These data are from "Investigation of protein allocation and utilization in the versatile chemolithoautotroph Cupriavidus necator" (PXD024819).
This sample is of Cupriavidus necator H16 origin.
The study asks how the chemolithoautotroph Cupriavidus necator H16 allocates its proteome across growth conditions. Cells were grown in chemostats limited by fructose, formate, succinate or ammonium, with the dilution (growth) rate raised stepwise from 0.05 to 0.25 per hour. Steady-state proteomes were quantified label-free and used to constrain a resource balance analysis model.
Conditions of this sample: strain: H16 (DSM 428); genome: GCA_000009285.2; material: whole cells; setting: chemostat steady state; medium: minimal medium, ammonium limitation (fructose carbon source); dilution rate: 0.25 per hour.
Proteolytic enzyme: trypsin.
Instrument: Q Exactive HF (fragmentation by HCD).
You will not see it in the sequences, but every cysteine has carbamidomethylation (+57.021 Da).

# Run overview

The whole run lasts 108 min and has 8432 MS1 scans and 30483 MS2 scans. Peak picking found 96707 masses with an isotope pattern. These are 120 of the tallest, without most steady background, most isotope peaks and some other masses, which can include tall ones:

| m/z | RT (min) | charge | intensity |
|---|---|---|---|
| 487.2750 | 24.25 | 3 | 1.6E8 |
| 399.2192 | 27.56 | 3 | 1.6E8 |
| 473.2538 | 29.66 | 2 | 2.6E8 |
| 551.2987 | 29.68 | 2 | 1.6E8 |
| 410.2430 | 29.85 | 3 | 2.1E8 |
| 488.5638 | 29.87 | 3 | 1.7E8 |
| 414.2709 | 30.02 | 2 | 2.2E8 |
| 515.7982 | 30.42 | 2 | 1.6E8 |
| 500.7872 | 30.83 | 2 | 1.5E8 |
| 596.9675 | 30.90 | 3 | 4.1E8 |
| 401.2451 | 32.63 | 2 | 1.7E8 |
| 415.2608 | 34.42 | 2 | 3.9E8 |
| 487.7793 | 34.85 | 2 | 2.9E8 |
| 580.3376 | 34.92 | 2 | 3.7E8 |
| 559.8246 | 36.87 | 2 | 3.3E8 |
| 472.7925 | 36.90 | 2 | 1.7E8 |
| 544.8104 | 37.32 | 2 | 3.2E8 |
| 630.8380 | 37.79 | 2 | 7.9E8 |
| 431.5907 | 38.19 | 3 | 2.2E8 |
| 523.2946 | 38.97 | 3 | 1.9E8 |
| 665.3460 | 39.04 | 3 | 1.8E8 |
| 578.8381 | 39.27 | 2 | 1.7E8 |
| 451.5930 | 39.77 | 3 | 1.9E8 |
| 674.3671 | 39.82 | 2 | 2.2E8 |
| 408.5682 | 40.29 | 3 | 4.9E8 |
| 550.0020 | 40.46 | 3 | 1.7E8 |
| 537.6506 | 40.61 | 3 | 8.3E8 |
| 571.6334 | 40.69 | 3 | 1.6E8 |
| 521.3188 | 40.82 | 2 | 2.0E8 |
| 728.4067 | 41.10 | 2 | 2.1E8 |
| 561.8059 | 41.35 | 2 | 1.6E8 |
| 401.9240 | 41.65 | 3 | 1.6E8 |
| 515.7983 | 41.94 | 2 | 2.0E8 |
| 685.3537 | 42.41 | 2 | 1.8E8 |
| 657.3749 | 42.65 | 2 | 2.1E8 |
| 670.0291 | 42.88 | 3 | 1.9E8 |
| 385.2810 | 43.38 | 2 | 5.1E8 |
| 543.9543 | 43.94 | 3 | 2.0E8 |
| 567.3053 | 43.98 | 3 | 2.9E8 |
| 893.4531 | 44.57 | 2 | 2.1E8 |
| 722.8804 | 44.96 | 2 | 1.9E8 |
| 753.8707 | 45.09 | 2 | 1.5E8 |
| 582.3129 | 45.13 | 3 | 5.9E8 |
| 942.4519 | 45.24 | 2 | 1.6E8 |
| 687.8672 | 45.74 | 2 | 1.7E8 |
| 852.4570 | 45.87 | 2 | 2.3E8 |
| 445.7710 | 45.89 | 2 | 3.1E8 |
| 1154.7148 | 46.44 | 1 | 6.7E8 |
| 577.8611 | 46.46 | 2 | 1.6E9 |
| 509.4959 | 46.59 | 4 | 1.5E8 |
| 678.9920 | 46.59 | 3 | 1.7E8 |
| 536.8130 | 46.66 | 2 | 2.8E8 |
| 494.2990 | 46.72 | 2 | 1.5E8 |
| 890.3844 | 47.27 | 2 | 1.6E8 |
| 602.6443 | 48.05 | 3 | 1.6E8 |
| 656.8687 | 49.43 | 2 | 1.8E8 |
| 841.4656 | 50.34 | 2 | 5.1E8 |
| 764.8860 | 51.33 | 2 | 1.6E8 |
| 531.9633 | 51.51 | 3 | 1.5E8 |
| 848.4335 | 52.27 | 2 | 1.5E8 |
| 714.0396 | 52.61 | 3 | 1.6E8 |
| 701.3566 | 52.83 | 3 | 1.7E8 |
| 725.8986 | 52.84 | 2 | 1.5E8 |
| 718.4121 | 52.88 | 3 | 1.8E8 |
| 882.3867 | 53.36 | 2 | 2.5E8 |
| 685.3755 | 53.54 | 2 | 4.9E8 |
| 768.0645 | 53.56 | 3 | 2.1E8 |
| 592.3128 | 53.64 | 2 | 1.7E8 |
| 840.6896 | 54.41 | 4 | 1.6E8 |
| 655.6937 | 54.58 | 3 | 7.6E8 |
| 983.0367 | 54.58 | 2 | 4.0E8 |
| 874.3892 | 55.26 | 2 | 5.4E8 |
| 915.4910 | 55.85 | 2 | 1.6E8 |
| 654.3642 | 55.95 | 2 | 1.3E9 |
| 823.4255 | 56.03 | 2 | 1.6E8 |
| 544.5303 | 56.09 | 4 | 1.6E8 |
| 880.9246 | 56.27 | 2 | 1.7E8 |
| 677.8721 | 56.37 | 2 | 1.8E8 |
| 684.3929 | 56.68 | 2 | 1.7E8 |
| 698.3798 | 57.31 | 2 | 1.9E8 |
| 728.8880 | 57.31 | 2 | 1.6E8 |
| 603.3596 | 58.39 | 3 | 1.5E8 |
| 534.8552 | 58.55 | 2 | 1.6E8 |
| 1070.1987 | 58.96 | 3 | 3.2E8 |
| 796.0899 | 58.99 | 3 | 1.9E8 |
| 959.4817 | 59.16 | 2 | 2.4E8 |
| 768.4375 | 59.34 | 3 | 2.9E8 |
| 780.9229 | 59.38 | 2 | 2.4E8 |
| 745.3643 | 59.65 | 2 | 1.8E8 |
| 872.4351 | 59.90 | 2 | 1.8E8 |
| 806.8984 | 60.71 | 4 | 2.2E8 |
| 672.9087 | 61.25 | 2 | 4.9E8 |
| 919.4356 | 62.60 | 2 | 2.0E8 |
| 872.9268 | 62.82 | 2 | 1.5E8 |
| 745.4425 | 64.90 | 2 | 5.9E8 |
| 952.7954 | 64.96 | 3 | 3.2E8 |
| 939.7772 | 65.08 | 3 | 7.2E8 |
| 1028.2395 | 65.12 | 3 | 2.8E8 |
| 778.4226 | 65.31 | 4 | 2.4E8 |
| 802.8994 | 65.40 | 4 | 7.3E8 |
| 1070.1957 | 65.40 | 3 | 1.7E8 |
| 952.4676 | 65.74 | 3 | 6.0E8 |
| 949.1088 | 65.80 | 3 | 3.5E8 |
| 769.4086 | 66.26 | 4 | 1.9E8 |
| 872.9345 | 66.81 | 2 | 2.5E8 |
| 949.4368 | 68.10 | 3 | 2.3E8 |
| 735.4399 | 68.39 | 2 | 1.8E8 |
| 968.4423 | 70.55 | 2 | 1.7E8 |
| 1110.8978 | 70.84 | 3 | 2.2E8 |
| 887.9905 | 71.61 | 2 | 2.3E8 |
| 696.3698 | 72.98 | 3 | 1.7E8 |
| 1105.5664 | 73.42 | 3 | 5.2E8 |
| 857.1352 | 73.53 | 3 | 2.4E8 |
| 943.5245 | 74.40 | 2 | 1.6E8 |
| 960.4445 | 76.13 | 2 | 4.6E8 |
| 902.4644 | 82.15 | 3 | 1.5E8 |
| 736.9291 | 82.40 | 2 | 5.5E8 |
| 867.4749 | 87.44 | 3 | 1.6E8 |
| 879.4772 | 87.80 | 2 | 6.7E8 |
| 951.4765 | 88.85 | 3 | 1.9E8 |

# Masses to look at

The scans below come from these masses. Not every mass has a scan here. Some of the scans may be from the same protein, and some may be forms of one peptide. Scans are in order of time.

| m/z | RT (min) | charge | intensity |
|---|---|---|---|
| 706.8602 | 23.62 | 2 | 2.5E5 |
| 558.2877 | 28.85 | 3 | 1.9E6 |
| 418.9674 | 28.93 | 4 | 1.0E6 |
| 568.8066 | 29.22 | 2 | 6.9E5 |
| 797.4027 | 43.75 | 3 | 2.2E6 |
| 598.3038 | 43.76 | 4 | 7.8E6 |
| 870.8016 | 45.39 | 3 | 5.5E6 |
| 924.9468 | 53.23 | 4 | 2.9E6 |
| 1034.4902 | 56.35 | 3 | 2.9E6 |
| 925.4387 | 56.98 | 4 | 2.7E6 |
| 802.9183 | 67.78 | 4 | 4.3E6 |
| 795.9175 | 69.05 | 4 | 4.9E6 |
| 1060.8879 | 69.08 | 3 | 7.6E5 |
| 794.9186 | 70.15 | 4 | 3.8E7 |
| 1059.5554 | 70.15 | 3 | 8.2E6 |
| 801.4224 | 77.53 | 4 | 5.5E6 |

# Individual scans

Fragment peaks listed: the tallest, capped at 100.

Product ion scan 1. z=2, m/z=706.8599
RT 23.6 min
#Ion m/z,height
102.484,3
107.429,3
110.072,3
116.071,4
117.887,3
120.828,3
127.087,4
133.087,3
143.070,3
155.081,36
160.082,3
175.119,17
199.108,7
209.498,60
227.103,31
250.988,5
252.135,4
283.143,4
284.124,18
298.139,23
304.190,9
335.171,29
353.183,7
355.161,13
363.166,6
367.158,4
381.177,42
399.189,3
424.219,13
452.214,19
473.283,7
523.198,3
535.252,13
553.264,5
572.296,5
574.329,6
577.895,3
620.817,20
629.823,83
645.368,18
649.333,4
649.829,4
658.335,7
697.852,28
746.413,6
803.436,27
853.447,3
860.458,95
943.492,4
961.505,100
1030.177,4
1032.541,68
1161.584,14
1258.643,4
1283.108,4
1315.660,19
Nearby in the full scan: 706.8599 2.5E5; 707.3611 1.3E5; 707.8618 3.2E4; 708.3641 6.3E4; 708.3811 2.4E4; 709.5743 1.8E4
Peak labels:
| m/z | ion |
|---|---|
| 175.12 | y1 |
| 473.28 | y5 |
| 574.33 | y6 |
| 645.37 | y7 |
| 746.41 | y8 |
| 803.44 | y9 |
| 860.46 | y10 |
| 961.51 | y11 |
| 1032.54 | y12 |
| 1161.58 | y13 |
| 1258.64 | y14 |
| 629.82 | y14++ |
| 1315.66 | y15 |
| 658.34 | y15++ |
| 155.08 | b2 |
| 252.14 | b3 |
| 381.18 | b4 |
| 452.21 | b5 |
| 553.26 | b6 |
| 943.49 | y11-H2O |
| 572.30 | y13-H2O++ |
| 620.82 | y14-H2O++ |
| 649.33 | y15-H2O++ |
| 363.17 | b4-H2O |
| 535.25 | b6-H2O |
| 127.09 | a2 |
| 353.18 | a4 |
| 424.22 | a5 |
| 697.85 | p-H2O++ |
| 199.11 | int(PE-CO) |
| 227.10 | int(PE) |
| 284.12 | int(GPE) |
| 298.14 | int(PEA) |
| 355.16 | int(GPEA) |
| 399.19 | int(PEAT) |
| 649.83 | y15-H2O++ M+1 |
ID: PGPEATGGTATAGGLR [0.99]

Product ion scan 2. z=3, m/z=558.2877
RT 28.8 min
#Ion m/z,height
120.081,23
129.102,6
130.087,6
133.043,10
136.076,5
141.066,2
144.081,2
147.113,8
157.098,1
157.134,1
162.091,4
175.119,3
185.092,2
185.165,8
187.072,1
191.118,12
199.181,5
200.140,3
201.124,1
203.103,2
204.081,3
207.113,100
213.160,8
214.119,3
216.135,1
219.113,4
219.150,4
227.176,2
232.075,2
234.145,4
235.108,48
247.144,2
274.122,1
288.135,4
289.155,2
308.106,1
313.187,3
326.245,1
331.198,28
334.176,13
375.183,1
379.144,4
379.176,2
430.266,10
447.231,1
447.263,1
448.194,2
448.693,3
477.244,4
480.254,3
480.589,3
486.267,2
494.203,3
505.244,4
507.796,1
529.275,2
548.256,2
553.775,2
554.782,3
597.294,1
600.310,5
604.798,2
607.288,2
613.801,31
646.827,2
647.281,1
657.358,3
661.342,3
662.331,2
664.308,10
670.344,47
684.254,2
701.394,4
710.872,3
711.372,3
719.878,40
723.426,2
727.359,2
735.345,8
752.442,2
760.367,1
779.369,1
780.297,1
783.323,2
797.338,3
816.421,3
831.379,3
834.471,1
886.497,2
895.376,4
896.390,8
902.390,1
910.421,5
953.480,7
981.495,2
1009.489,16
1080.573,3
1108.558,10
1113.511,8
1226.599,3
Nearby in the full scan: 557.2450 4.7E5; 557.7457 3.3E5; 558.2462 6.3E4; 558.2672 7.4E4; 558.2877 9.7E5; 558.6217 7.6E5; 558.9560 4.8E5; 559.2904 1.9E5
Peak labels:
| m/z | ion |
|---|---|
| 147.11 | y1 |
| 234.15 | y2 |
| 331.20 | y3 |
| 430.27 | y4 |
| 701.39 | y6 |
| 816.42 | y7 |
| 953.48 | y8 |
| 477.24 | y8++ |
| 1113.51 | y9 |
| 1226.60 | y10 |
| 613.80 | y10++ |
| 670.34 | y11++ |
| 447.23 | y11+++ |
| 719.88 | y12++ |
| 480.25 | y12+++ |
| 529.28 | y13+++ |
| 235.11 | b2 |
| 334.18 | b3 |
| 447.26 | b4 |
| 129.10 | y1-H2O |
| 130.09 | y1-NH3 |
| 216.14 | y2-H2O |
| 313.19 | y3-H2O |
| 157.10 | y3-H2O++ |
| 548.26 | y9-H2O++ |
| 604.80 | y10-H2O++ |
| 661.34 | y11-H2O++ |
| 710.87 | y12-H2O++ |
| 207.11 | a2 |
| 185.09 | int(PS) |
| 185.17 | int(VL-CO) |
| 199.18 | int(LI-CO) |
| 213.16 | int(VL) |
| 219.15 | int(FV-CO) |
| 227.18 | int(LI) |
| 247.14 | int(FV) |
| 274.12 | int(IC) |
| 326.25 | int(VLI) |
| 120.08 | immonium F |
| 133.04 | immonium C(cam) |
| 480.59 | y12+++ M+1 |
| 711.37 | y12-H2O++ M+1 |
ID: SFVLICHDRDVPSK [0.99]

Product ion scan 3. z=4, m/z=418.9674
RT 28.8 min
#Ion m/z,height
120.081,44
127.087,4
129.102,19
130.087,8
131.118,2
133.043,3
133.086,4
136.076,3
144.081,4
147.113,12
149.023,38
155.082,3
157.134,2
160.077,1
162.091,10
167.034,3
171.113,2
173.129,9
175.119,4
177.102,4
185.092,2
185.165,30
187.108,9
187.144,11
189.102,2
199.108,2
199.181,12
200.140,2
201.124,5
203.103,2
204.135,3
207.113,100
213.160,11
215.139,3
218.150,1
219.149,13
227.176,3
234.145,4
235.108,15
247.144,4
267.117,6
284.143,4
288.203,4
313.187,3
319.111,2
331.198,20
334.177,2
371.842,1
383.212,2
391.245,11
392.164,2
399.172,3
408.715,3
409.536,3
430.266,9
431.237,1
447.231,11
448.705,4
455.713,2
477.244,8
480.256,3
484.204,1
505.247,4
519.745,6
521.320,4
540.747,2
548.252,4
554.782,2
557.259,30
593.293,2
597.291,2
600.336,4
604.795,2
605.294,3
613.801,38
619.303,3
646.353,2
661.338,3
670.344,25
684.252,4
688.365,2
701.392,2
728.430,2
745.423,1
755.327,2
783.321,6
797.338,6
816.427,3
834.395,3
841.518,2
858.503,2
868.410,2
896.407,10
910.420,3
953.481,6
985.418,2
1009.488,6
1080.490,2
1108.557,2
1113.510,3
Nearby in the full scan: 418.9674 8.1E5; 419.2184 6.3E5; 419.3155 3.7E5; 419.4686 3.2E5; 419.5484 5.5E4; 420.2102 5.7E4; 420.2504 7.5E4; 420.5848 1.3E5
Same neutral mass as scan 2, at another charge and at about the same time. Shared peaks include that scan's y7, y8, y8++, y9, y10++, y11++, y11+++ and y12+++.
Peak labels:
| m/z | ion |
|---|---|
| 147.11 | y1 |
| 234.15 | y2 |
| 331.20 | y3 |
| 430.27 | y4 |
| 701.39 | y6 |
| 816.43 | y7 |
| 408.72 | y7++ |
| 953.48 | y8 |
| 477.24 | y8++ |
| 1113.51 | y9 |
| 557.26 | y9++ |
| 371.84 | y9+++ |
| 613.80 | y10++ |
| 409.54 | y10+++ |
| 670.34 | y11++ |
| 447.23 | y11+++ |
| 480.26 | y12+++ |
| 235.11 | b2 |
| 334.18 | b3 |
| 129.10 | y1-H2O |
| 130.09 | y1-NH3 |
| 313.19 | y3-H2O |
| 548.25 | y9-H2O++ |
| 604.80 | y10-H2O++ |
| 605.29 | y10-NH3++ |
| 661.34 | y11-H2O++ |
| 207.11 | a2 |
| 185.09 | int(PS) |
| 185.17 | int(VL-CO) |
| 199.18 | int(LI-CO) |
| 213.16 | int(VL) |
| 219.15 | int(FV-CO) |
| 227.18 | int(LI) |
| 247.14 | int(FV) |
| 120.08 | immonium F |
| 133.04 | immonium C(cam) |
ID: SFVLICHDRDVPSK [0.99]

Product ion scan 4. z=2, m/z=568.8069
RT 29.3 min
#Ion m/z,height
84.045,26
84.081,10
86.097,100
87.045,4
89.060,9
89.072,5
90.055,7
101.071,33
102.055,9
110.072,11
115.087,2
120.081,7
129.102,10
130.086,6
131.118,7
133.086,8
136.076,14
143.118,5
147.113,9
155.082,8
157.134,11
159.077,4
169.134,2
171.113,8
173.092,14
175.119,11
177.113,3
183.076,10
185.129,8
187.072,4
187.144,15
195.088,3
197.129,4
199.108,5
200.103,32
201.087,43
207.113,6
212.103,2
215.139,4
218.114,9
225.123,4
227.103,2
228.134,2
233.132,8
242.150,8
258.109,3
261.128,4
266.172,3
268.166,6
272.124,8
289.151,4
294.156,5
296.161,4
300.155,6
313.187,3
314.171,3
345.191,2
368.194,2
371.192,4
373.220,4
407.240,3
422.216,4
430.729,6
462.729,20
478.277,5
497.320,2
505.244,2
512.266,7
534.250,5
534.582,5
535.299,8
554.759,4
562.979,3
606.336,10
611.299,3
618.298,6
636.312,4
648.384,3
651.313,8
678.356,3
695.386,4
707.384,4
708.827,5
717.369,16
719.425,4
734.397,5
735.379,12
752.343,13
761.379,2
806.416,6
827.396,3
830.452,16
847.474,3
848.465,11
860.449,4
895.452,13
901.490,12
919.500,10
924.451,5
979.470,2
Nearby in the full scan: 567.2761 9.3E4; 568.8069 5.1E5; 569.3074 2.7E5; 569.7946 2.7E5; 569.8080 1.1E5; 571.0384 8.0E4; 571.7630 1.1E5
Peak labels:
| m/z | ion |
|---|---|
| 90.06 | y1 |
| 218.11 | y2 |
| 289.15 | y3 |
| 695.39 | y7 |
| 201.09 | b2 |
| 314.17 | b3 |
| 636.31 | b6 |
| 735.38 | b7 |
| 368.19 | b7++ |
| 848.47 | b8 |
| 919.50 | b9 |
| 200.10 | y2-H2O |
| 272.12 | y3-NH3 |
| 678.36 | y7-NH3 |
| 806.42 | y8-NH3 |
| 183.08 | b2-H2O |
| 296.16 | b3-H2O |
| 618.30 | b6-H2O |
| 717.37 | b7-H2O |
| 830.45 | b8-H2O |
| 901.49 | b9-H2O |
| 102.06 | a1 |
| 173.09 | a2 |
| 707.38 | a7 |
| 294.16 | int(GHV) |
| 313.19 | int(AIQ) |
| 407.24 | int(GHVL) |
| 422.22 | int(QGHV) |
| 84.05 | immonium E-H2O |
| 86.10 | immonium L/I |
| 101.07 | immonium Q |
| 110.07 | immonium H |
ID: EAIQGHVLAQA [0.99]

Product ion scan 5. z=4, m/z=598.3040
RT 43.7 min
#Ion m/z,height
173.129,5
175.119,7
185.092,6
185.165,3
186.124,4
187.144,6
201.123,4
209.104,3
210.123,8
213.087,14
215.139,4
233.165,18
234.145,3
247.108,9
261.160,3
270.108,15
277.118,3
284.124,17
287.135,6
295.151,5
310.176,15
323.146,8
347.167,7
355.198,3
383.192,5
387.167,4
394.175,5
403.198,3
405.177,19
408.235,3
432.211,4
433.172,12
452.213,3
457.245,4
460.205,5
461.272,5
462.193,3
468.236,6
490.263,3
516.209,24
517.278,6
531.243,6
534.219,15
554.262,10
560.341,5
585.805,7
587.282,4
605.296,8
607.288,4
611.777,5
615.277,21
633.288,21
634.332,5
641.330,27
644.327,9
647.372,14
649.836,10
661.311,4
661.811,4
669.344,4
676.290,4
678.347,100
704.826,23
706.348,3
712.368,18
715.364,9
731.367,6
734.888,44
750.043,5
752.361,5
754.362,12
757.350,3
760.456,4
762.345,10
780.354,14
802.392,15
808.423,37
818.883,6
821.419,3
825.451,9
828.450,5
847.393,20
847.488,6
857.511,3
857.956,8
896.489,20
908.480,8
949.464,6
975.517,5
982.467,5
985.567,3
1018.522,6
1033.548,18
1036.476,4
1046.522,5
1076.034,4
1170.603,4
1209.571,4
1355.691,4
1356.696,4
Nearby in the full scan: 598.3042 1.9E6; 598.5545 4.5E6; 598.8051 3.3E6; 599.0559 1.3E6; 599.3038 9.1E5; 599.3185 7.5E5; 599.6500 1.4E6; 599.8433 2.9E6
Peak labels:
| m/z | ion |
|---|---|
| 310.18 | y2 |
| 457.25 | y3 |
| 641.33 | y5 |
| 712.37 | y6 |
| 825.45 | y7 |
| 896.49 | y8 |
| 1033.55 | y9 |
| 517.28 | y9++ |
| 1170.60 | y10 |
| 585.81 | y10++ |
| 649.84 | y12++ |
| 1355.69 | y13 |
| 678.35 | y13++ |
| 734.89 | y14++ |
| 490.26 | y14+++ |
| 808.42 | y15++ |
| 857.96 | y16++ |
| 908.48 | y17++ |
| 1018.52 | y19++ |
| 1076.03 | y20++ |
| 750.04 | y21+++ |
| 676.29 | b7 |
| 669.34 | y13-H2O++ |
| 394.18 | b5-H2O |
| 757.35 | b8-H2O |
| 270.11 | int(PDG) |
| 284.12 | int(APD) |
| 323.15 | int(GGAH) |
| 403.20 | int(APSF) |
| 433.17 | int(PDGY) |
| 534.22 | int(PDGYT) |
| 633.29 | int(PDGYTV) |
| 1356.70 | y13 M+1 |
ID: AAPDGYTVFIGGAHHAIAPSFYK [0.99]

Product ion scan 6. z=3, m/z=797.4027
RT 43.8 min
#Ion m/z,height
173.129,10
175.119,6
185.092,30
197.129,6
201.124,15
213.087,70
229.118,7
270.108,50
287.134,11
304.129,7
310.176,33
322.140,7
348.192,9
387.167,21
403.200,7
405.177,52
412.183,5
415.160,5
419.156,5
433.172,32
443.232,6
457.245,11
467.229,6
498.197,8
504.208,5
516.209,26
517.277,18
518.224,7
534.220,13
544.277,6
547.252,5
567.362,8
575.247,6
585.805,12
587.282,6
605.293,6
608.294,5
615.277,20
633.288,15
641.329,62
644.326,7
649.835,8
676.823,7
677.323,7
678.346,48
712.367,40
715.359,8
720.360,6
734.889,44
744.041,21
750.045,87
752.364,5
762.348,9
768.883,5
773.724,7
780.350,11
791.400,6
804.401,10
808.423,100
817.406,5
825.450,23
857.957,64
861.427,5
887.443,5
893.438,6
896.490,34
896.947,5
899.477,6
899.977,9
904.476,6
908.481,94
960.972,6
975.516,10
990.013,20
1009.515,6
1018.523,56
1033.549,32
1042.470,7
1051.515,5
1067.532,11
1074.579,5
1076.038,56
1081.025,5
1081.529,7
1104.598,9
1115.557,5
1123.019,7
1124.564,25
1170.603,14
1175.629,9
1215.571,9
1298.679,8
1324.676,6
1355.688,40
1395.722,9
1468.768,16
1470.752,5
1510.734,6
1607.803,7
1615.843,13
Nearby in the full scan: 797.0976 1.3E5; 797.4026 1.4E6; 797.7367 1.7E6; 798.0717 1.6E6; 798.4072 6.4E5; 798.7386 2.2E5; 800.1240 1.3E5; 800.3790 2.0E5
The same neutral mass as scan 5, in a different charge state and at about the same time. The peaks in common include scan 5's y13++, y14++, y15++, y16++, y17++, y19++, y20++ and y21+++.
Peak labels:
| m/z | ion |
|---|---|
| 310.18 | y2 |
| 457.25 | y3 |
| 544.28 | y4 |
| 641.33 | y5 |
| 712.37 | y6 |
| 825.45 | y7 |
| 896.49 | y8 |
| 1033.55 | y9 |
| 517.28 | y9++ |
| 1170.60 | y10 |
| 585.81 | y10++ |
| 649.84 | y12++ |
| 1355.69 | y13 |
| 678.35 | y13++ |
| 1468.77 | y14 |
| 734.89 | y14++ |
| 1615.84 | y15 |
| 808.42 | y15++ |
| 857.96 | y16++ |
| 908.48 | y17++ |
| 990.01 | y18++ |
| 1018.52 | y19++ |
| 1076.04 | y20++ |
| 1124.56 | y21++ |
| 750.05 | y21+++ |
| 773.72 | y22+++ |
| 412.18 | b5 |
| 575.25 | b6 |
| 899.48 | y17-H2O++ |
| 1009.52 | y19-H2O++ |
| 1067.53 | y20-NH3++ |
| 1115.56 | y21-H2O++ |
| 547.25 | a6 |
| 791.40 | p-H2O+++ |
| 173.13 | int(TV-CO) |
| 185.09 | int(PS) |
| 201.12 | int(TV) |
| 213.09 | int(PD) |
| 270.11 | int(PDG) |
| 304.13 | int(GYT-H2O) |
| 322.14 | int(GYT) |
| 348.19 | int(TVF) |
| 403.20 | int(APSF) |
| 433.17 | int(PDGY) |
| 534.22 | int(PDGYT) |
| 633.29 | int(PDGYTV) |
| 899.98 | y17-H2O++ M+1 |
ID: AAPDGYTVFIGGAHHAIAPSFYK [0.99]

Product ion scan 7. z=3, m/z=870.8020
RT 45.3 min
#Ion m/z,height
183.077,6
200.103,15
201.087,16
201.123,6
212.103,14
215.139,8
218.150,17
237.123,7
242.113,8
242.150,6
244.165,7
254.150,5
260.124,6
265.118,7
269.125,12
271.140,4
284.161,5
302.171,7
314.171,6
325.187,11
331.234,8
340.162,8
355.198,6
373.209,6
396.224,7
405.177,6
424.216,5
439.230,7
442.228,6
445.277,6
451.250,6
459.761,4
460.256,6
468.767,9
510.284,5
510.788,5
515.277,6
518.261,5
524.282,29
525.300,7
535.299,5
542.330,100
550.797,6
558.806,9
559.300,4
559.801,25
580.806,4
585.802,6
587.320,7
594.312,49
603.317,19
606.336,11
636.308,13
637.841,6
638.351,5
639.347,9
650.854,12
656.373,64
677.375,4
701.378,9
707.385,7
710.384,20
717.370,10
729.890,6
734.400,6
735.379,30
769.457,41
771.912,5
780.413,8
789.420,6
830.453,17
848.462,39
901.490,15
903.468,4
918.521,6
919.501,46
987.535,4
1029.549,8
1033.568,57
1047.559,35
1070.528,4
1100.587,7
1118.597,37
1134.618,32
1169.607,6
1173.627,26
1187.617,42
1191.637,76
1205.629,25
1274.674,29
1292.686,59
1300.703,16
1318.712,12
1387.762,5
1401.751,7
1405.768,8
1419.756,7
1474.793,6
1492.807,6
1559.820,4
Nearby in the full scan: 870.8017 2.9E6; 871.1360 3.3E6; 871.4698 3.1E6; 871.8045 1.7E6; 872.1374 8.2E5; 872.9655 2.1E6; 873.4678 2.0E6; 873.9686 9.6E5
Compared with scan 4, the neutral mass is about 1473.78 Da heavier. Shared peaks include that scan's b2, b3, b6, b7, b8 and b9.
Peak labels:
| m/z | ion |
|---|---|
| 218.15 | y2 |
| 331.23 | y3 |
| 445.28 | y4 |
| 542.33 | y5 |
| 656.37 | y6 |
| 769.46 | y7 |
| 1033.57 | y9 |
| 1134.62 | y10 |
| 1191.64 | y11 |
| 1292.69 | y12 |
| 1405.77 | y13 |
| 1492.81 | y14 |
| 201.09 | b2 |
| 314.17 | b3 |
| 442.23 | b4 |
| 636.31 | b6 |
| 735.38 | b7 |
| 848.46 | b8 |
| 919.50 | b9 |
| 460.26 | b9++ |
| 1047.56 | b10 |
| 524.28 | b10++ |
| 1118.60 | b11 |
| 559.80 | b11++ |
| 1205.63 | b12 |
| 603.32 | b12++ |
| 1318.71 | b13 |
| 1419.76 | b14 |
| 710.38 | b14++ |
| 789.42 | b16++ |
| 201.12 | y2-NH3 |
| 525.30 | y5-NH3 |
| 639.35 | y6-NH3 |
| 558.81 | y10-H2O++ |
| 559.30 | y10-NH3++ |
| 1173.63 | y11-H2O |
| 587.32 | y11-H2O++ |
| 1274.67 | y12-H2O |
| 637.84 | y12-H2O++ |
| 1387.76 | y13-H2O |
| 1474.79 | y14-H2O |
| 183.08 | b2-H2O |
| 424.22 | b4-H2O |
| 717.37 | b7-H2O |
| 830.45 | b8-H2O |
| 901.49 | b9-H2O |
| 451.25 | b9-H2O++ |
| 1029.55 | b10-H2O |
| 515.28 | b10-H2O++ |
| 1100.59 | b11-H2O |
| 550.80 | b11-H2O++ |
| 1187.62 | b12-H2O |
| 594.31 | b12-H2O++ |
| 1300.70 | b13-H2O |
| 650.85 | b13-H2O++ |
| 1401.75 | b14-H2O |
| 701.38 | b14-H2O++ |
| 729.89 | b15-H2O++ |
| 1559.82 | b16-H2O |
| 780.41 | b16-H2O++ |
| 707.39 | a7 |
| 200.10 | int(AQ) |
| 212.10 | int(NP) |
| 215.14 | int(LT) |
| 237.12 | int(TY-CO) |
| 242.11 | int(TGT-H2O) |
| 242.15 | int(IQ) |
| 260.12 | int(TGT) |
| 265.12 | int(TY) |
| 271.14 | int(AQA) |
| 284.16 | int(SLT-H2O) |
| 302.17 | int(SLT) |
| 325.19 | int(LNP) |
| 373.21 | int(ASLT) |
| 396.22 | int(PNLA) |
| 439.23 | int(LNPN) |
ID: EAIQGHVLAQASLTGTYTLNPNLAK [0.99]

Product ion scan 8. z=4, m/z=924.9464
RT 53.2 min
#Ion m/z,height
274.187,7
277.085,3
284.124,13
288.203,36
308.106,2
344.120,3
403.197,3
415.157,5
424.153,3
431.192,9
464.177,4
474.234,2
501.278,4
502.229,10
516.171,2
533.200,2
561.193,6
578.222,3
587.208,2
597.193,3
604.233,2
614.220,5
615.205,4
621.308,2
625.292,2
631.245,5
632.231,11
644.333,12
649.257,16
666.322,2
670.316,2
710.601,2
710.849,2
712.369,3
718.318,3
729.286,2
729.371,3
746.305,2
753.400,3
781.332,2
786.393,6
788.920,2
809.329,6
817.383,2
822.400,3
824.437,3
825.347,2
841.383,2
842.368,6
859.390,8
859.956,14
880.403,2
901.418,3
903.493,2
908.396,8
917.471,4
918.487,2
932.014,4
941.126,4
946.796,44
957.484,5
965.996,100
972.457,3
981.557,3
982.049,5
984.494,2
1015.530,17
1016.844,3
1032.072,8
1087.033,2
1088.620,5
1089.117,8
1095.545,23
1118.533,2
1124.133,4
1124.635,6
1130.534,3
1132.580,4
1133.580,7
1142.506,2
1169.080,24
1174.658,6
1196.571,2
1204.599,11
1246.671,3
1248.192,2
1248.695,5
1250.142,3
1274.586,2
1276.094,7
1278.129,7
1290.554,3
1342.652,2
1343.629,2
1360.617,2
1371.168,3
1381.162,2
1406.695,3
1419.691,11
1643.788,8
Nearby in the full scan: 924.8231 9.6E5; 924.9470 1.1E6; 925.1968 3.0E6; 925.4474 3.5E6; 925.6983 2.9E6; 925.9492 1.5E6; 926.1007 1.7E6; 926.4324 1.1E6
Peak labels:
| m/z | ion |
|---|---|
| 288.20 | y2 |
| 753.40 | y13++ |
| 788.92 | y14++ |
| 824.44 | y15++ |
| 859.96 | y16++ |
| 917.47 | y17++ |
| 966.00 | y18++ |
| 644.33 | y18+++ |
| 1015.53 | y19++ |
| 1095.55 | y20++ |
| 1169.08 | y21++ |
| 1204.60 | y22++ |
| 1278.13 | y23++ |
| 1342.65 | y24++ |
| 1371.17 | y25++ |
| 1419.69 | y26++ |
| 946.80 | y26+++ |
| 984.49 | y27+++ |
| 1016.84 | y28+++ |
| 464.18 | b4 |
| 578.22 | b5 |
| 649.26 | b6 |
| 746.31 | b7 |
| 859.39 | b8 |
| 1142.51 | b11 |
| 1360.62 | b13 |
| 957.48 | y18-NH3++ |
| 1087.03 | y20-NH3++ |
| 561.19 | b5-NH3 |
| 631.25 | b6-H2O |
| 632.23 | b6-NH3 |
| 729.29 | b7-NH3 |
| 841.38 | b8-H2O |
| 842.37 | b8-NH3 |
| 718.32 | a7 |
| 284.12 | int(PGE) |
| 308.11 | int(FC) |
| 344.12 | int(NDN) |
| 415.16 | int(NDNA) |
| 431.19 | int(PGEF) |
| 502.23 | int(PGEFA) |
ID: SFNDNAPIPGEFAFCVPDAAAHVALSNNRNPDLR [0.99]

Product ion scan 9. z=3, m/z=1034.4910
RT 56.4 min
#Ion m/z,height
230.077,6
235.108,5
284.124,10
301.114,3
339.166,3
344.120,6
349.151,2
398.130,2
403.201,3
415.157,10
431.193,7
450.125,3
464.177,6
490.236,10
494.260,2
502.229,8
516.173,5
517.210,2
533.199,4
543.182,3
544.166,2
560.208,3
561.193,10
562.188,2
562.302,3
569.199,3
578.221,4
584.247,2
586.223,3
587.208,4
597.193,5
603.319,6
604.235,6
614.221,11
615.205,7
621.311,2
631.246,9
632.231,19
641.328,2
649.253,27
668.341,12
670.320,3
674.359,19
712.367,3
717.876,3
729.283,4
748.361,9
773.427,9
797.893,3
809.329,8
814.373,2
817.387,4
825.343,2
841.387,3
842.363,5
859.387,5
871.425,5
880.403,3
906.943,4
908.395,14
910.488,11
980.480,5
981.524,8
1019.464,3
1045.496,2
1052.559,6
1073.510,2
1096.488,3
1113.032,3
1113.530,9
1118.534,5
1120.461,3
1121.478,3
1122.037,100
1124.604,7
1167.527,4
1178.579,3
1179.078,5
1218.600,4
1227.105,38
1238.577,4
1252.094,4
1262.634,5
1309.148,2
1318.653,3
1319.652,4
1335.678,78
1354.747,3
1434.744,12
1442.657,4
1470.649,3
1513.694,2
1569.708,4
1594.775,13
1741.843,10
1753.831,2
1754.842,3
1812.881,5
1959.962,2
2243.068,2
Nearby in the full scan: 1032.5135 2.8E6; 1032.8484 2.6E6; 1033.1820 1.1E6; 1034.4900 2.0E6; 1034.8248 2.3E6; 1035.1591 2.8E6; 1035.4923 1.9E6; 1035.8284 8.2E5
Compared with scan 8, the neutral mass is about 595.31 Da lighter. Recurring here: that scan's b4, b5, b6 and b8. Moved by the same mass, divided by the ion's charge: that scan's y16++ to 562.30 (y11++ here), y18++ to 668.34 (y13++ here), y19++ to 717.88 (y14++ here), y20++ to 797.89 (y15++ here), y21++ to 871.43 (y16++ here).
Peak labels:
| m/z | ion |
|---|---|
| 403.20 | y3 |
| 490.24 | y4 |
| 603.32 | y5 |
| 674.36 | y6 |
| 773.43 | y7 |
| 910.49 | y8 |
| 981.52 | y9 |
| 1052.56 | y10 |
| 562.30 | y11++ |
| 1335.68 | y13 |
| 668.34 | y13++ |
| 1434.74 | y14 |
| 717.88 | y14++ |
| 1594.78 | y15 |
| 797.89 | y15++ |
| 1741.84 | y16 |
| 871.43 | y16++ |
| 1812.88 | y17 |
| 906.94 | y17++ |
| 1959.96 | y18 |
| 980.48 | y18++ |
| 1073.51 | y20++ |
| 2243.07 | y21 |
| 1122.04 | y21++ |
| 1178.58 | y22++ |
| 1227.11 | y23++ |
| 1262.63 | y24++ |
| 1319.65 | y25++ |
| 235.11 | b2 |
| 349.15 | b3 |
| 464.18 | b4 |
| 578.22 | b5 |
| 649.25 | b6 |
| 859.39 | b8 |
| 1318.65 | y13-NH3 |
| 1113.03 | y21-H2O++ |
| 1113.53 | y21-NH3++ |
| 1218.60 | y23-NH3++ |
| 560.21 | b5-H2O |
| 561.19 | b5-NH3 |
| 631.25 | b6-H2O |
| 632.23 | b6-NH3 |
| 729.28 | b7-NH3 |
| 841.39 | b8-H2O |
| 842.36 | b8-NH3 |
| 230.08 | int(ND) |
| 284.12 | int(PGE) |
| 301.11 | int(DNA) |
| 344.12 | int(NDN) |
| 415.16 | int(NDNA) |
| 431.19 | int(PGEF) |
| 494.26 | int(PIPGE) |
| 502.23 | int(PGEFA) |
| 641.33 | int(PIPGEF) |
| 1179.08 | y22++ M+1 |
ID: SFNDNAPIPGEFAFCVPDAAAHVALSNNR [0.99]

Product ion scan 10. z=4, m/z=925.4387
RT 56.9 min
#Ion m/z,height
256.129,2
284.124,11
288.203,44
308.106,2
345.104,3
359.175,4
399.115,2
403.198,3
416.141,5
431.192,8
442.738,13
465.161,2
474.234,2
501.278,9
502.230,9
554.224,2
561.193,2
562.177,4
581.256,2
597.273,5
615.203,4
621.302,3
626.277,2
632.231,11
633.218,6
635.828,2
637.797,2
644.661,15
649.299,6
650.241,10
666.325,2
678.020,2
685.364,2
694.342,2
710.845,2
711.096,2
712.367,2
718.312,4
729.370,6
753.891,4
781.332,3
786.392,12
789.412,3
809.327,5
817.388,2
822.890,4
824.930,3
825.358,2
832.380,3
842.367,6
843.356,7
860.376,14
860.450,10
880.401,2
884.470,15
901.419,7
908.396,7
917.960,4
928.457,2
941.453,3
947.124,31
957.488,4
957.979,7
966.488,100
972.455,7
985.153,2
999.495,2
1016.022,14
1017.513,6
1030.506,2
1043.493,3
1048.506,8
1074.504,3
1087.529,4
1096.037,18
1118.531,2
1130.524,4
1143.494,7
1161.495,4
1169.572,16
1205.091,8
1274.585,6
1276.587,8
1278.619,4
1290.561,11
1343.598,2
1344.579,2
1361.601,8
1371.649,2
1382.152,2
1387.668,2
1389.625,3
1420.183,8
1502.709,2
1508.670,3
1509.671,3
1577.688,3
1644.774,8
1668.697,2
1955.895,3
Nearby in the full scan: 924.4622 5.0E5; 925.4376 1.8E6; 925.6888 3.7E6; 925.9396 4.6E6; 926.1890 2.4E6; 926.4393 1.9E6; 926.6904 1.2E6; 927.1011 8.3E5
Peak labels:
| m/z | ion |
|---|---|
| 288.20 | y2 |
| 884.47 | y7 |
| 442.74 | y7++ |
| 999.50 | y8 |
| 635.83 | y11++ |
| 685.36 | y12++ |
| 753.89 | y13++ |
| 789.41 | y14++ |
| 824.93 | y15++ |
| 860.45 | y16++ |
| 917.96 | y17++ |
| 966.49 | y18++ |
| 644.66 | y18+++ |
| 1016.02 | y19++ |
| 1096.04 | y20++ |
| 1169.57 | y21++ |
| 1205.09 | y22++ |
| 1278.62 | y23++ |
| 1371.65 | y25++ |
| 1420.18 | y26++ |
| 947.12 | y26+++ |
| 465.16 | b4 |
| 650.24 | b6 |
| 860.38 | b8 |
| 1143.49 | b11 |
| 1290.56 | b12 |
| 1361.60 | b13 |
| 1508.67 | b14 |
| 1668.70 | b15 |
| 957.49 | y18-H2O++ |
| 957.98 | y18-NH3++ |
| 1087.53 | y20-NH3++ |
| 561.19 | b5-H2O |
| 562.18 | b5-NH3 |
| 632.23 | b6-H2O |
| 633.22 | b6-NH3 |
| 842.37 | b8-H2O |
| 843.36 | b8-NH3 |
| 1343.60 | b13-H2O |
| 1344.58 | b13-NH3 |
| 832.38 | a8 |
| 284.12 | int(PGE) |
| 308.11 | int(FC) |
| 345.10 | int(N[+0.9840]DN) |
| 416.14 | int(N[+0.9840]DNA) |
| 431.19 | int(PGEF) |
| 502.23 | int(PGEFA) |
| 649.30 | int(PGEFAF) |
| 1509.67 | b14 M+1 |
ID: SFN[+0.9840]DNAPIPGEFAFCVPDAAAHVALSN[+0.9840]NRNPDLR [0.90]

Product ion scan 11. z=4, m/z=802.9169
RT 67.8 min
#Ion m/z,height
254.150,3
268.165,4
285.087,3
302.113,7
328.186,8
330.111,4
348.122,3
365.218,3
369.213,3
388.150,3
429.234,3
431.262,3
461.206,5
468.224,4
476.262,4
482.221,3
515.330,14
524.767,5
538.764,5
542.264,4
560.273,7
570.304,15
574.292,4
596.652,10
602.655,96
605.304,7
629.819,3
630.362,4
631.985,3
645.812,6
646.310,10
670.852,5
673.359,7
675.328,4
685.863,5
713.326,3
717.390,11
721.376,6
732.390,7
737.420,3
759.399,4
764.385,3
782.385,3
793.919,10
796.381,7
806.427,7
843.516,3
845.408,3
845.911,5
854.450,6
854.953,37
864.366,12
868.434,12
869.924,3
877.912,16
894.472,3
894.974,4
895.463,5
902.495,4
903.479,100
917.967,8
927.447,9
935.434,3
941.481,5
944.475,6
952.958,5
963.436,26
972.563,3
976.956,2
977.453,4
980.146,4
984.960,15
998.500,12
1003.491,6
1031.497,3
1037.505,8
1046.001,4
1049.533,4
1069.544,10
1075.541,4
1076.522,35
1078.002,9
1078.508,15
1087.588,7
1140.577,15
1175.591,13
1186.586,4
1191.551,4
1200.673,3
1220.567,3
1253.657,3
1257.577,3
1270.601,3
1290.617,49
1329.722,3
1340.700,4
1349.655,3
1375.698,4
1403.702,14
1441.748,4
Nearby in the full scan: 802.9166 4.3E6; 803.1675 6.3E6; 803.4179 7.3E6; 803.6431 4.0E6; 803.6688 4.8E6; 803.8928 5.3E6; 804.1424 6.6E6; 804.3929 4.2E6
Peak labels:
| m/z | ion |
|---|---|
| 515.33 | y5 |
| 630.36 | y6 |
| 717.39 | y7 |
| 854.45 | y8 |
| 941.48 | y9 |
| 998.50 | y10 |
| 1069.54 | y11 |
| 1140.58 | y12 |
| 1253.66 | y13 |
| 1340.70 | y14 |
| 670.85 | y14++ |
| 1441.75 | y15 |
| 721.38 | y15++ |
| 806.43 | y17++ |
| 854.95 | y18++ |
| 570.30 | y18+++ |
| 903.48 | y19++ |
| 602.66 | y19+++ |
| 864.37 | b6 |
| 963.44 | b7 |
| 482.22 | b7++ |
| 1076.52 | b8 |
| 538.76 | b8++ |
| 1175.59 | b9 |
| 1290.62 | b10 |
| 645.81 | b10++ |
| 1403.70 | b11 |
| 894.47 | y19-H2O++ |
| 894.97 | y19-NH3++ |
| 1375.70 | a11 |
| 268.17 | int(PGL) |
| 328.19 | int(LVD) |
| 365.22 | int(IPPG) |
| 369.21 | int(PGLT) |
ID: VDFFHW[+31.9898]VLVDIPPGLTSIAAGSHSDGVIAR [0.85]

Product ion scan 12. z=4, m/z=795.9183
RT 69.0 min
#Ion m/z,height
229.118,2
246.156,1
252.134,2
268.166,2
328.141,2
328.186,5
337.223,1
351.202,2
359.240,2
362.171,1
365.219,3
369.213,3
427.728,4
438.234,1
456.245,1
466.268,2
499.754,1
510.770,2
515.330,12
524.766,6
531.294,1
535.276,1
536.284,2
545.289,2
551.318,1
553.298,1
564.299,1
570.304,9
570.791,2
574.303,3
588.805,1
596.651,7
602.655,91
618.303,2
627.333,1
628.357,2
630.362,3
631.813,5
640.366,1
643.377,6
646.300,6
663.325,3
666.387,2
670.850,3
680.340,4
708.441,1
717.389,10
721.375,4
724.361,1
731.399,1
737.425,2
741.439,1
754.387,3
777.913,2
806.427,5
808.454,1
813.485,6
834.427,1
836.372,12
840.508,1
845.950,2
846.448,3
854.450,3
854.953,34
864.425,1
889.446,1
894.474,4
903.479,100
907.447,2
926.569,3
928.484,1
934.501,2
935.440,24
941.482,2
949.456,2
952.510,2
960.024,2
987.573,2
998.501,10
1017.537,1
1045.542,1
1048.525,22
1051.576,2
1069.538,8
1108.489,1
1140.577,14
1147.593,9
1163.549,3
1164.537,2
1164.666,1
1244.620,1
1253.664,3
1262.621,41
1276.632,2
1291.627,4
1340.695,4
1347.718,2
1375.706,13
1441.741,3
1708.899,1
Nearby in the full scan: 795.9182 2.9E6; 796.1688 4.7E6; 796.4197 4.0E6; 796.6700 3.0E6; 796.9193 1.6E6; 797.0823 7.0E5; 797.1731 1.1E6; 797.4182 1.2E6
Against scan 11, the neutral mass is about 27.99 Da lighter. Recurring here: scan 11's y14++, y15, y15++, y17++, y18++, y18+++, y19++ and y19+++. Shifted by that mass, divided by the ion's charge: that scan's b6 to 836.37, b7 to 935.44, b8 to 1048.53, b8++ to 524.77, b9 to 1147.59.
Peak labels:
| m/z | ion |
|---|---|
| 246.16 | y2 |
| 359.24 | y3 |
| 515.33 | y5 |
| 630.36 | y6 |
| 717.39 | y7 |
| 854.45 | y8 |
| 427.73 | y8++ |
| 941.48 | y9 |
| 998.50 | y10 |
| 499.75 | y10++ |
| 1069.54 | y11 |
| 535.28 | y11++ |
| 1140.58 | y12 |
| 570.79 | y12++ |
| 1253.66 | y13 |
| 627.33 | y13++ |
| 1340.70 | y14 |
| 670.85 | y14++ |
| 1441.74 | y15 |
| 721.38 | y15++ |
| 777.91 | y16++ |
| 806.43 | y17++ |
| 1708.90 | y18 |
| 854.95 | y18++ |
| 570.30 | y18+++ |
| 903.48 | y19++ |
| 602.66 | y19+++ |
| 960.02 | y20++ |
| 1017.54 | y21++ |
| 362.17 | b3 |
| 646.30 | b5 |
| 836.37 | b6 |
| 935.44 | b7 |
| 1048.53 | b8 |
| 524.77 | b8++ |
| 1147.59 | b9 |
| 574.30 | b9++ |
| 1262.62 | b10 |
| 631.81 | b10++ |
| 1375.71 | b11 |
| 889.45 | b25+++ |
| 845.95 | y18-H2O++ |
| 846.45 | y18-NH3++ |
| 894.47 | y19-H2O++ |
| 1244.62 | b10-H2O |
| 618.30 | a5 |
| 907.45 | a7 |
| 1347.72 | a11 |
| 229.12 | int(DI) |
| 252.13 | int(PPG) |
| 268.17 | int(PGL) |
| 328.14 | int(HW[+3.9949]) |
| 328.19 | int(LVD) |
| 365.22 | int(IPPG) |
| 369.21 | int(PGLT) |
| 456.25 | int(PGLTS) |
| 466.27 | int(PPGLT) |
| 553.30 | int(PPGLTS) |
ID: VDFFHW[+3.9949]VLVDIPPGLTSIAAGSHSDGVIAR [0.90]

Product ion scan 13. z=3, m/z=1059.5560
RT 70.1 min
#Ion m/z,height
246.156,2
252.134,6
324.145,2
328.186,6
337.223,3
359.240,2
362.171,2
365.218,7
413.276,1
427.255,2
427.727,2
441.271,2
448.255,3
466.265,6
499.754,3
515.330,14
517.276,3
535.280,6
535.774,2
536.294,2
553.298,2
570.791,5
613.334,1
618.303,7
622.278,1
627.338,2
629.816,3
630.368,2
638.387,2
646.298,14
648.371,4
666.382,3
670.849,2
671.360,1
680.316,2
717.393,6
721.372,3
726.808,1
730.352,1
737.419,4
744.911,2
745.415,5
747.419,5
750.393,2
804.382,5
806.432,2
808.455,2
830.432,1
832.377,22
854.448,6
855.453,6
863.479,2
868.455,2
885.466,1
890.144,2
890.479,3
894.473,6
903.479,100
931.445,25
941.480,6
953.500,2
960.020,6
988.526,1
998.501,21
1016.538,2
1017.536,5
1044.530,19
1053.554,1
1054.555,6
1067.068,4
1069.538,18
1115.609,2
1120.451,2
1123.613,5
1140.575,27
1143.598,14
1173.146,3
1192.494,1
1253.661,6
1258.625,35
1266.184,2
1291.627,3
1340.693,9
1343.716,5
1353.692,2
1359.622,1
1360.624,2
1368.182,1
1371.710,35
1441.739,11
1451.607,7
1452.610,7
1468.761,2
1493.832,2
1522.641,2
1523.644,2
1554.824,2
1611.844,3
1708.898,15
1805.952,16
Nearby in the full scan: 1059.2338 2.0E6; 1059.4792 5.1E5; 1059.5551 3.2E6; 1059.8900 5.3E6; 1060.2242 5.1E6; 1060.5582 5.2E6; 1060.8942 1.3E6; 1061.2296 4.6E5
Relative to scan 12, this peptide measures about 4.00 Da lighter. Recurring here: scan 12's y14++, y15, y15++, y17++, y18, y19++, y20++ and y21++. Shifted by that mass: that scan's b6 to 832.38, b7 to 931.45, b8 to 1044.53, b9 to 1143.60, b10 to 1258.63.
Peak labels:
| m/z | ion |
|---|---|
| 246.16 | y2 |
| 359.24 | y3 |
| 515.33 | y5 |
| 717.39 | y7 |
| 854.45 | y8 |
| 427.73 | y8++ |
| 941.48 | y9 |
| 998.50 | y10 |
| 499.75 | y10++ |
| 1069.54 | y11 |
| 1140.58 | y12 |
| 570.79 | y12++ |
| 1253.66 | y13 |
| 627.34 | y13++ |
| 1340.69 | y14 |
| 670.85 | y14++ |
| 1441.74 | y15 |
| 721.37 | y15++ |
| 1554.82 | y16 |
| 1611.84 | y17 |
| 806.43 | y17++ |
| 1708.90 | y18 |
| 1805.95 | y19 |
| 903.48 | y19++ |
| 960.02 | y20++ |
| 1017.54 | y21++ |
| 1067.07 | y22++ |
| 1123.61 | y23++ |
| 1173.15 | y24++ |
| 1266.18 | y25++ |
| 362.17 | b3 |
| 646.30 | b5 |
| 832.38 | b6 |
| 931.45 | b7 |
| 1044.53 | b8 |
| 1143.60 | b9 |
| 1258.63 | b10 |
| 629.82 | b10++ |
| 1371.71 | b11 |
| 1468.76 | b12 |
| 1054.56 | b19++ |
| 613.33 | y6-NH3 |
| 894.47 | y19-H2O++ |
| 1353.69 | b11-H2O |
| 953.50 | b17-H2O++ |
| 618.30 | a5 |
| 804.38 | a6 |
| 1016.54 | a8 |
| 1115.61 | a9 |
| 1343.72 | a11 |
| 1053.55 | p-H2O+++ |
| 252.13 | int(PPG) |
| 324.15 | int(HW) |
| 328.19 | int(LVD) |
| 365.22 | int(IPPG) |
| 427.26 | int(VLVD) |
| 441.27 | int(LVDI) |
| 466.27 | int(PPGLT) |
| 536.29 | int(HWVL) |
| 553.30 | int(PPGLTS) |
| 855.45 | y8 M+1 |
ID: VDFFHWVLVDIPPGLTSIAAGSHSDGVIAR [0.99]

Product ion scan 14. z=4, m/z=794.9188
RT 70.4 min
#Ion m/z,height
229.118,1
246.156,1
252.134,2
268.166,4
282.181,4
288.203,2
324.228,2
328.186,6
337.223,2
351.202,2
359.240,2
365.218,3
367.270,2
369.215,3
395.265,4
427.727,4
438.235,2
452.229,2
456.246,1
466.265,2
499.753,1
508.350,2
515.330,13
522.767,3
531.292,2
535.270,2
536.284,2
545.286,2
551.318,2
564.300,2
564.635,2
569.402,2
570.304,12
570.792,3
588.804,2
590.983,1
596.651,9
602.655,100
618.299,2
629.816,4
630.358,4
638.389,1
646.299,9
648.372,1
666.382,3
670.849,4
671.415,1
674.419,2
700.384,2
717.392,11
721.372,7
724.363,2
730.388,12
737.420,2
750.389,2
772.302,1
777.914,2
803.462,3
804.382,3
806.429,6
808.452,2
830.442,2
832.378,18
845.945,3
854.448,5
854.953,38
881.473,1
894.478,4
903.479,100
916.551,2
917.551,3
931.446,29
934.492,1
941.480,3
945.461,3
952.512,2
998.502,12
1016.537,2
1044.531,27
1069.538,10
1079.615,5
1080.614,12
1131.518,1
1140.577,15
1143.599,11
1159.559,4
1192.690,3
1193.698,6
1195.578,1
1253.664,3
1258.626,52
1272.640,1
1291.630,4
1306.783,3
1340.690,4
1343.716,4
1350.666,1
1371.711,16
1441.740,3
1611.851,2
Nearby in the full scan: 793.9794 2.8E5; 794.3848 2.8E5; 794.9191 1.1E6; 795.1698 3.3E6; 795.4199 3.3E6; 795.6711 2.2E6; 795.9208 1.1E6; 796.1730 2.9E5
Same neutral mass as scan 13, at another charge and at about the same time. Recurring here: that scan's y13, y14, y14++, y15, y15++, y17, y17++ and y19++.
Peak labels:
| m/z | ion |
|---|---|
| 246.16 | y2 |
| 359.24 | y3 |
| 515.33 | y5 |
| 630.36 | y6 |
| 717.39 | y7 |
| 854.45 | y8 |
| 427.73 | y8++ |
| 941.48 | y9 |
| 998.50 | y10 |
| 499.75 | y10++ |
| 1069.54 | y11 |
| 535.27 | y11++ |
| 1140.58 | y12 |
| 570.79 | y12++ |
| 1253.66 | y13 |
| 1340.69 | y14 |
| 670.85 | y14++ |
| 1441.74 | y15 |
| 721.37 | y15++ |
| 777.91 | y16++ |
| 1611.85 | y17 |
| 806.43 | y17++ |
| 854.95 | y18++ |
| 570.30 | y18+++ |
| 903.48 | y19++ |
| 602.66 | y19+++ |
| 646.30 | b5 |
| 832.38 | b6 |
| 931.45 | b7 |
| 1044.53 | b8 |
| 522.77 | b8++ |
| 1143.60 | b9 |
| 1258.63 | b10 |
| 629.82 | b10++ |
| 1371.71 | b11 |
| 845.95 | y18-H2O++ |
| 894.48 | y19-H2O++ |
| 618.30 | a5 |
| 804.38 | a6 |
| 1016.54 | a8 |
| 1343.72 | a11 |
| 229.12 | int(DI) |
| 252.13 | int(PPG) |
| 268.17 | int(PGL) |
| 328.19 | int(LVD) |
| 365.22 | int(IPPG) |
| 369.22 | int(PGLT) |
| 456.25 | int(PGLTS) |
| 466.27 | int(PPGLT) |
ID: VDFFHWVLVDIPPGLTSIAAGSHSDGVIAR [0.99]

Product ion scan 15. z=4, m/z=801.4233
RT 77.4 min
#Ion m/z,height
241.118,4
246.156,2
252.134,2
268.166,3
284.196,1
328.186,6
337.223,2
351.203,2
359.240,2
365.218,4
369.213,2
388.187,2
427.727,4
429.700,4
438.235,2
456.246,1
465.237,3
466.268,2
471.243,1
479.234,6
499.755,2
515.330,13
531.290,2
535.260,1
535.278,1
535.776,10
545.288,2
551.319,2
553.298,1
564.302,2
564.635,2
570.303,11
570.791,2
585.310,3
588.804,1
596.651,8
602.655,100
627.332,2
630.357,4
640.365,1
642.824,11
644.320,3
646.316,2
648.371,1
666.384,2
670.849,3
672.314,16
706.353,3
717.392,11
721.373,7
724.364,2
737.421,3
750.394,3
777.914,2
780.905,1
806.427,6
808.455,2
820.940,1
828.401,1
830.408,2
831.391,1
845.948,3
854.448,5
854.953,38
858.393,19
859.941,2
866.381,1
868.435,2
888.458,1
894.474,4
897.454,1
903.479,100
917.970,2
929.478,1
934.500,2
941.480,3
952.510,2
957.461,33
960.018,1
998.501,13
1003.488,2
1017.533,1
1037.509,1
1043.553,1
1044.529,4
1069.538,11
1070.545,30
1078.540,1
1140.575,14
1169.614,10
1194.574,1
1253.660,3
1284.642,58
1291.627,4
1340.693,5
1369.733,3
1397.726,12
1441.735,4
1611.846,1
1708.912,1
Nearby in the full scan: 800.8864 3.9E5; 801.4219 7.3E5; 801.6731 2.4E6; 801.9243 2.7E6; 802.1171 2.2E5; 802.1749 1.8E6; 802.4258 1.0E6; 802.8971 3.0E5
Compared with scan 13, this peptide measures about 26.02 Da heavier. The peaks in common include that scan's y15, y15++, y17, y17++, y18, y19++, y20++ and y21++. Shifted by that mass: scan 13's b3 to 388.19, b5 to 672.31, b6 to 858.39, b7 to 957.46, b8 to 1070.55.
Peak labels:
| m/z | ion |
|---|---|
| 246.16 | y2 |
| 359.24 | y3 |
| 515.33 | y5 |
| 630.36 | y6 |
| 717.39 | y7 |
| 854.45 | y8 |
| 427.73 | y8++ |
| 941.48 | y9 |
| 471.24 | y9++ |
| 998.50 | y10 |
| 499.76 | y10++ |
| 1069.54 | y11 |
| 535.28 | y11++ |
| 1140.58 | y12 |
| 570.79 | y12++ |
| 1253.66 | y13 |
| 627.33 | y13++ |
| 1340.69 | y14 |
| 670.85 | y14++ |
| 1441.74 | y15 |
| 721.37 | y15++ |
| 777.91 | y16++ |
| 1611.85 | y17 |
| 806.43 | y17++ |
| 1708.91 | y18 |
| 854.95 | y18++ |
| 570.30 | y18+++ |
| 903.48 | y19++ |
| 602.66 | y19+++ |
| 960.02 | y20++ |
| 1017.53 | y21++ |
| 241.12 | b2 |
| 388.19 | b3 |
| 535.26 | b4 |
| 672.31 | b5 |
| 858.39 | b6 |
| 429.70 | b6++ |
| 957.46 | b7 |
| 479.23 | b7++ |
| 1070.55 | b8 |
| 535.78 | b8++ |
| 1169.61 | b9 |
| 585.31 | b9++ |
| 1284.64 | b10 |
| 642.82 | b10++ |
| 1397.73 | b11 |
| 845.95 | y18-H2O++ |
| 894.47 | y19-H2O++ |
| 644.32 | a5 |
| 1369.73 | a11 |
| 252.13 | int(PPG) |
| 268.17 | int(PGL) |
| 284.20 | int(VIA) |
| 328.19 | int(LVD) |
| 365.22 | int(IPPG) |
| 369.21 | int(PGLT) |
| 456.25 | int(PGLTS) |
| 466.27 | int(PPGLT) |
| 553.30 | int(PPGLTS) |
ID: [+26.0157]-VDFFHWVLVDIPPGLTSIAAGSHSDGVIAR [0.80]

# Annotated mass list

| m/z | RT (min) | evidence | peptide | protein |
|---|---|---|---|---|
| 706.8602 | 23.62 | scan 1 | PGPEATGGTATAGGLR | Phospholipid-binding protein (Q0KEC9) |
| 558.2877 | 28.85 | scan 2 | SFVLICHDRDVPSK | Phospholipid-binding protein (Q0KEC9) |
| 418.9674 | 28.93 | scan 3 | SFVLICHDRDVPSK | Phospholipid-binding protein (Q0KEC9) |
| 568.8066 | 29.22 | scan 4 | EAIQGHVLAQA | Phospholipid-binding protein (Q0KEC9) |
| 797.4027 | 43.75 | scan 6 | AAPDGYTVFIGGAHHAIAPSFYK | Probable extra-cytoplasmic solute receptor (Q0K7G5) |
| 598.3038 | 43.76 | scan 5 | AAPDGYTVFIGGAHHAIAPSFYK | Probable extra-cytoplasmic solute receptor (Q0K7G5) |
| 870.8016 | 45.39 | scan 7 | EAIQGHVLAQASLTGTYTLNPNLAK | Phospholipid-binding protein (Q0KEC9) |
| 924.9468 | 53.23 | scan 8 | SFNDNAPIPGEFAFCVPDAAAHVALSNNRNPDLR | Phospholipid-binding protein (Q0KEC9) |
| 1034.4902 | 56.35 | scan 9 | SFNDNAPIPGEFAFCVPDAAAHVALSNNR | Phospholipid-binding protein (Q0KEC9) |
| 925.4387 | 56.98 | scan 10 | SFN[+0.9840]DNAPIPGEFAFCVPDAAAHVALSN[+0.9840]NRNPDLR | Phospholipid-binding protein (Q0KEC9) |
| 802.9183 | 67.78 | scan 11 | VDFFHW[+31.9898]VLVDIPPGLTSIAAGSHSDGVIAR | Phospholipid-binding protein (Q0KEC9) |
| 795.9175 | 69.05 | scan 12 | VDFFHW[+3.9949]VLVDIPPGLTSIAAGSHSDGVIAR | Phospholipid-binding protein (Q0KEC9) |
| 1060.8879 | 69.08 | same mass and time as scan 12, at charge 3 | VDFFHW[+3.9949]VLVDIPPGLTSIAAGSHSDGVIAR | Phospholipid-binding protein (Q0KEC9) |
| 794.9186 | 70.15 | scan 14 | VDFFHWVLVDIPPGLTSIAAGSHSDGVIAR | Phospholipid-binding protein (Q0KEC9) |
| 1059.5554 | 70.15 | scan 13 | VDFFHWVLVDIPPGLTSIAAGSHSDGVIAR | Phospholipid-binding protein (Q0KEC9) |
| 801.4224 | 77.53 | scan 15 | [+26.0157]-VDFFHWVLVDIPPGLTSIAAGSHSDGVIAR (uncertain) | Phospholipid-binding protein (Q0KEC9), if the peptide is right |

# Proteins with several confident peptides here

- Scans 1, 2, 3, 4, 7, 8, 9, 10, 11, 12, 13 and 14: 7 peptides of Phospholipid-binding protein (H16_A0492, Q0KEC9). These scans cover residues 7-40, 50-63, 81-110, 113-128 and 191-215 of its 215 residues. Scan 15 may belong here too.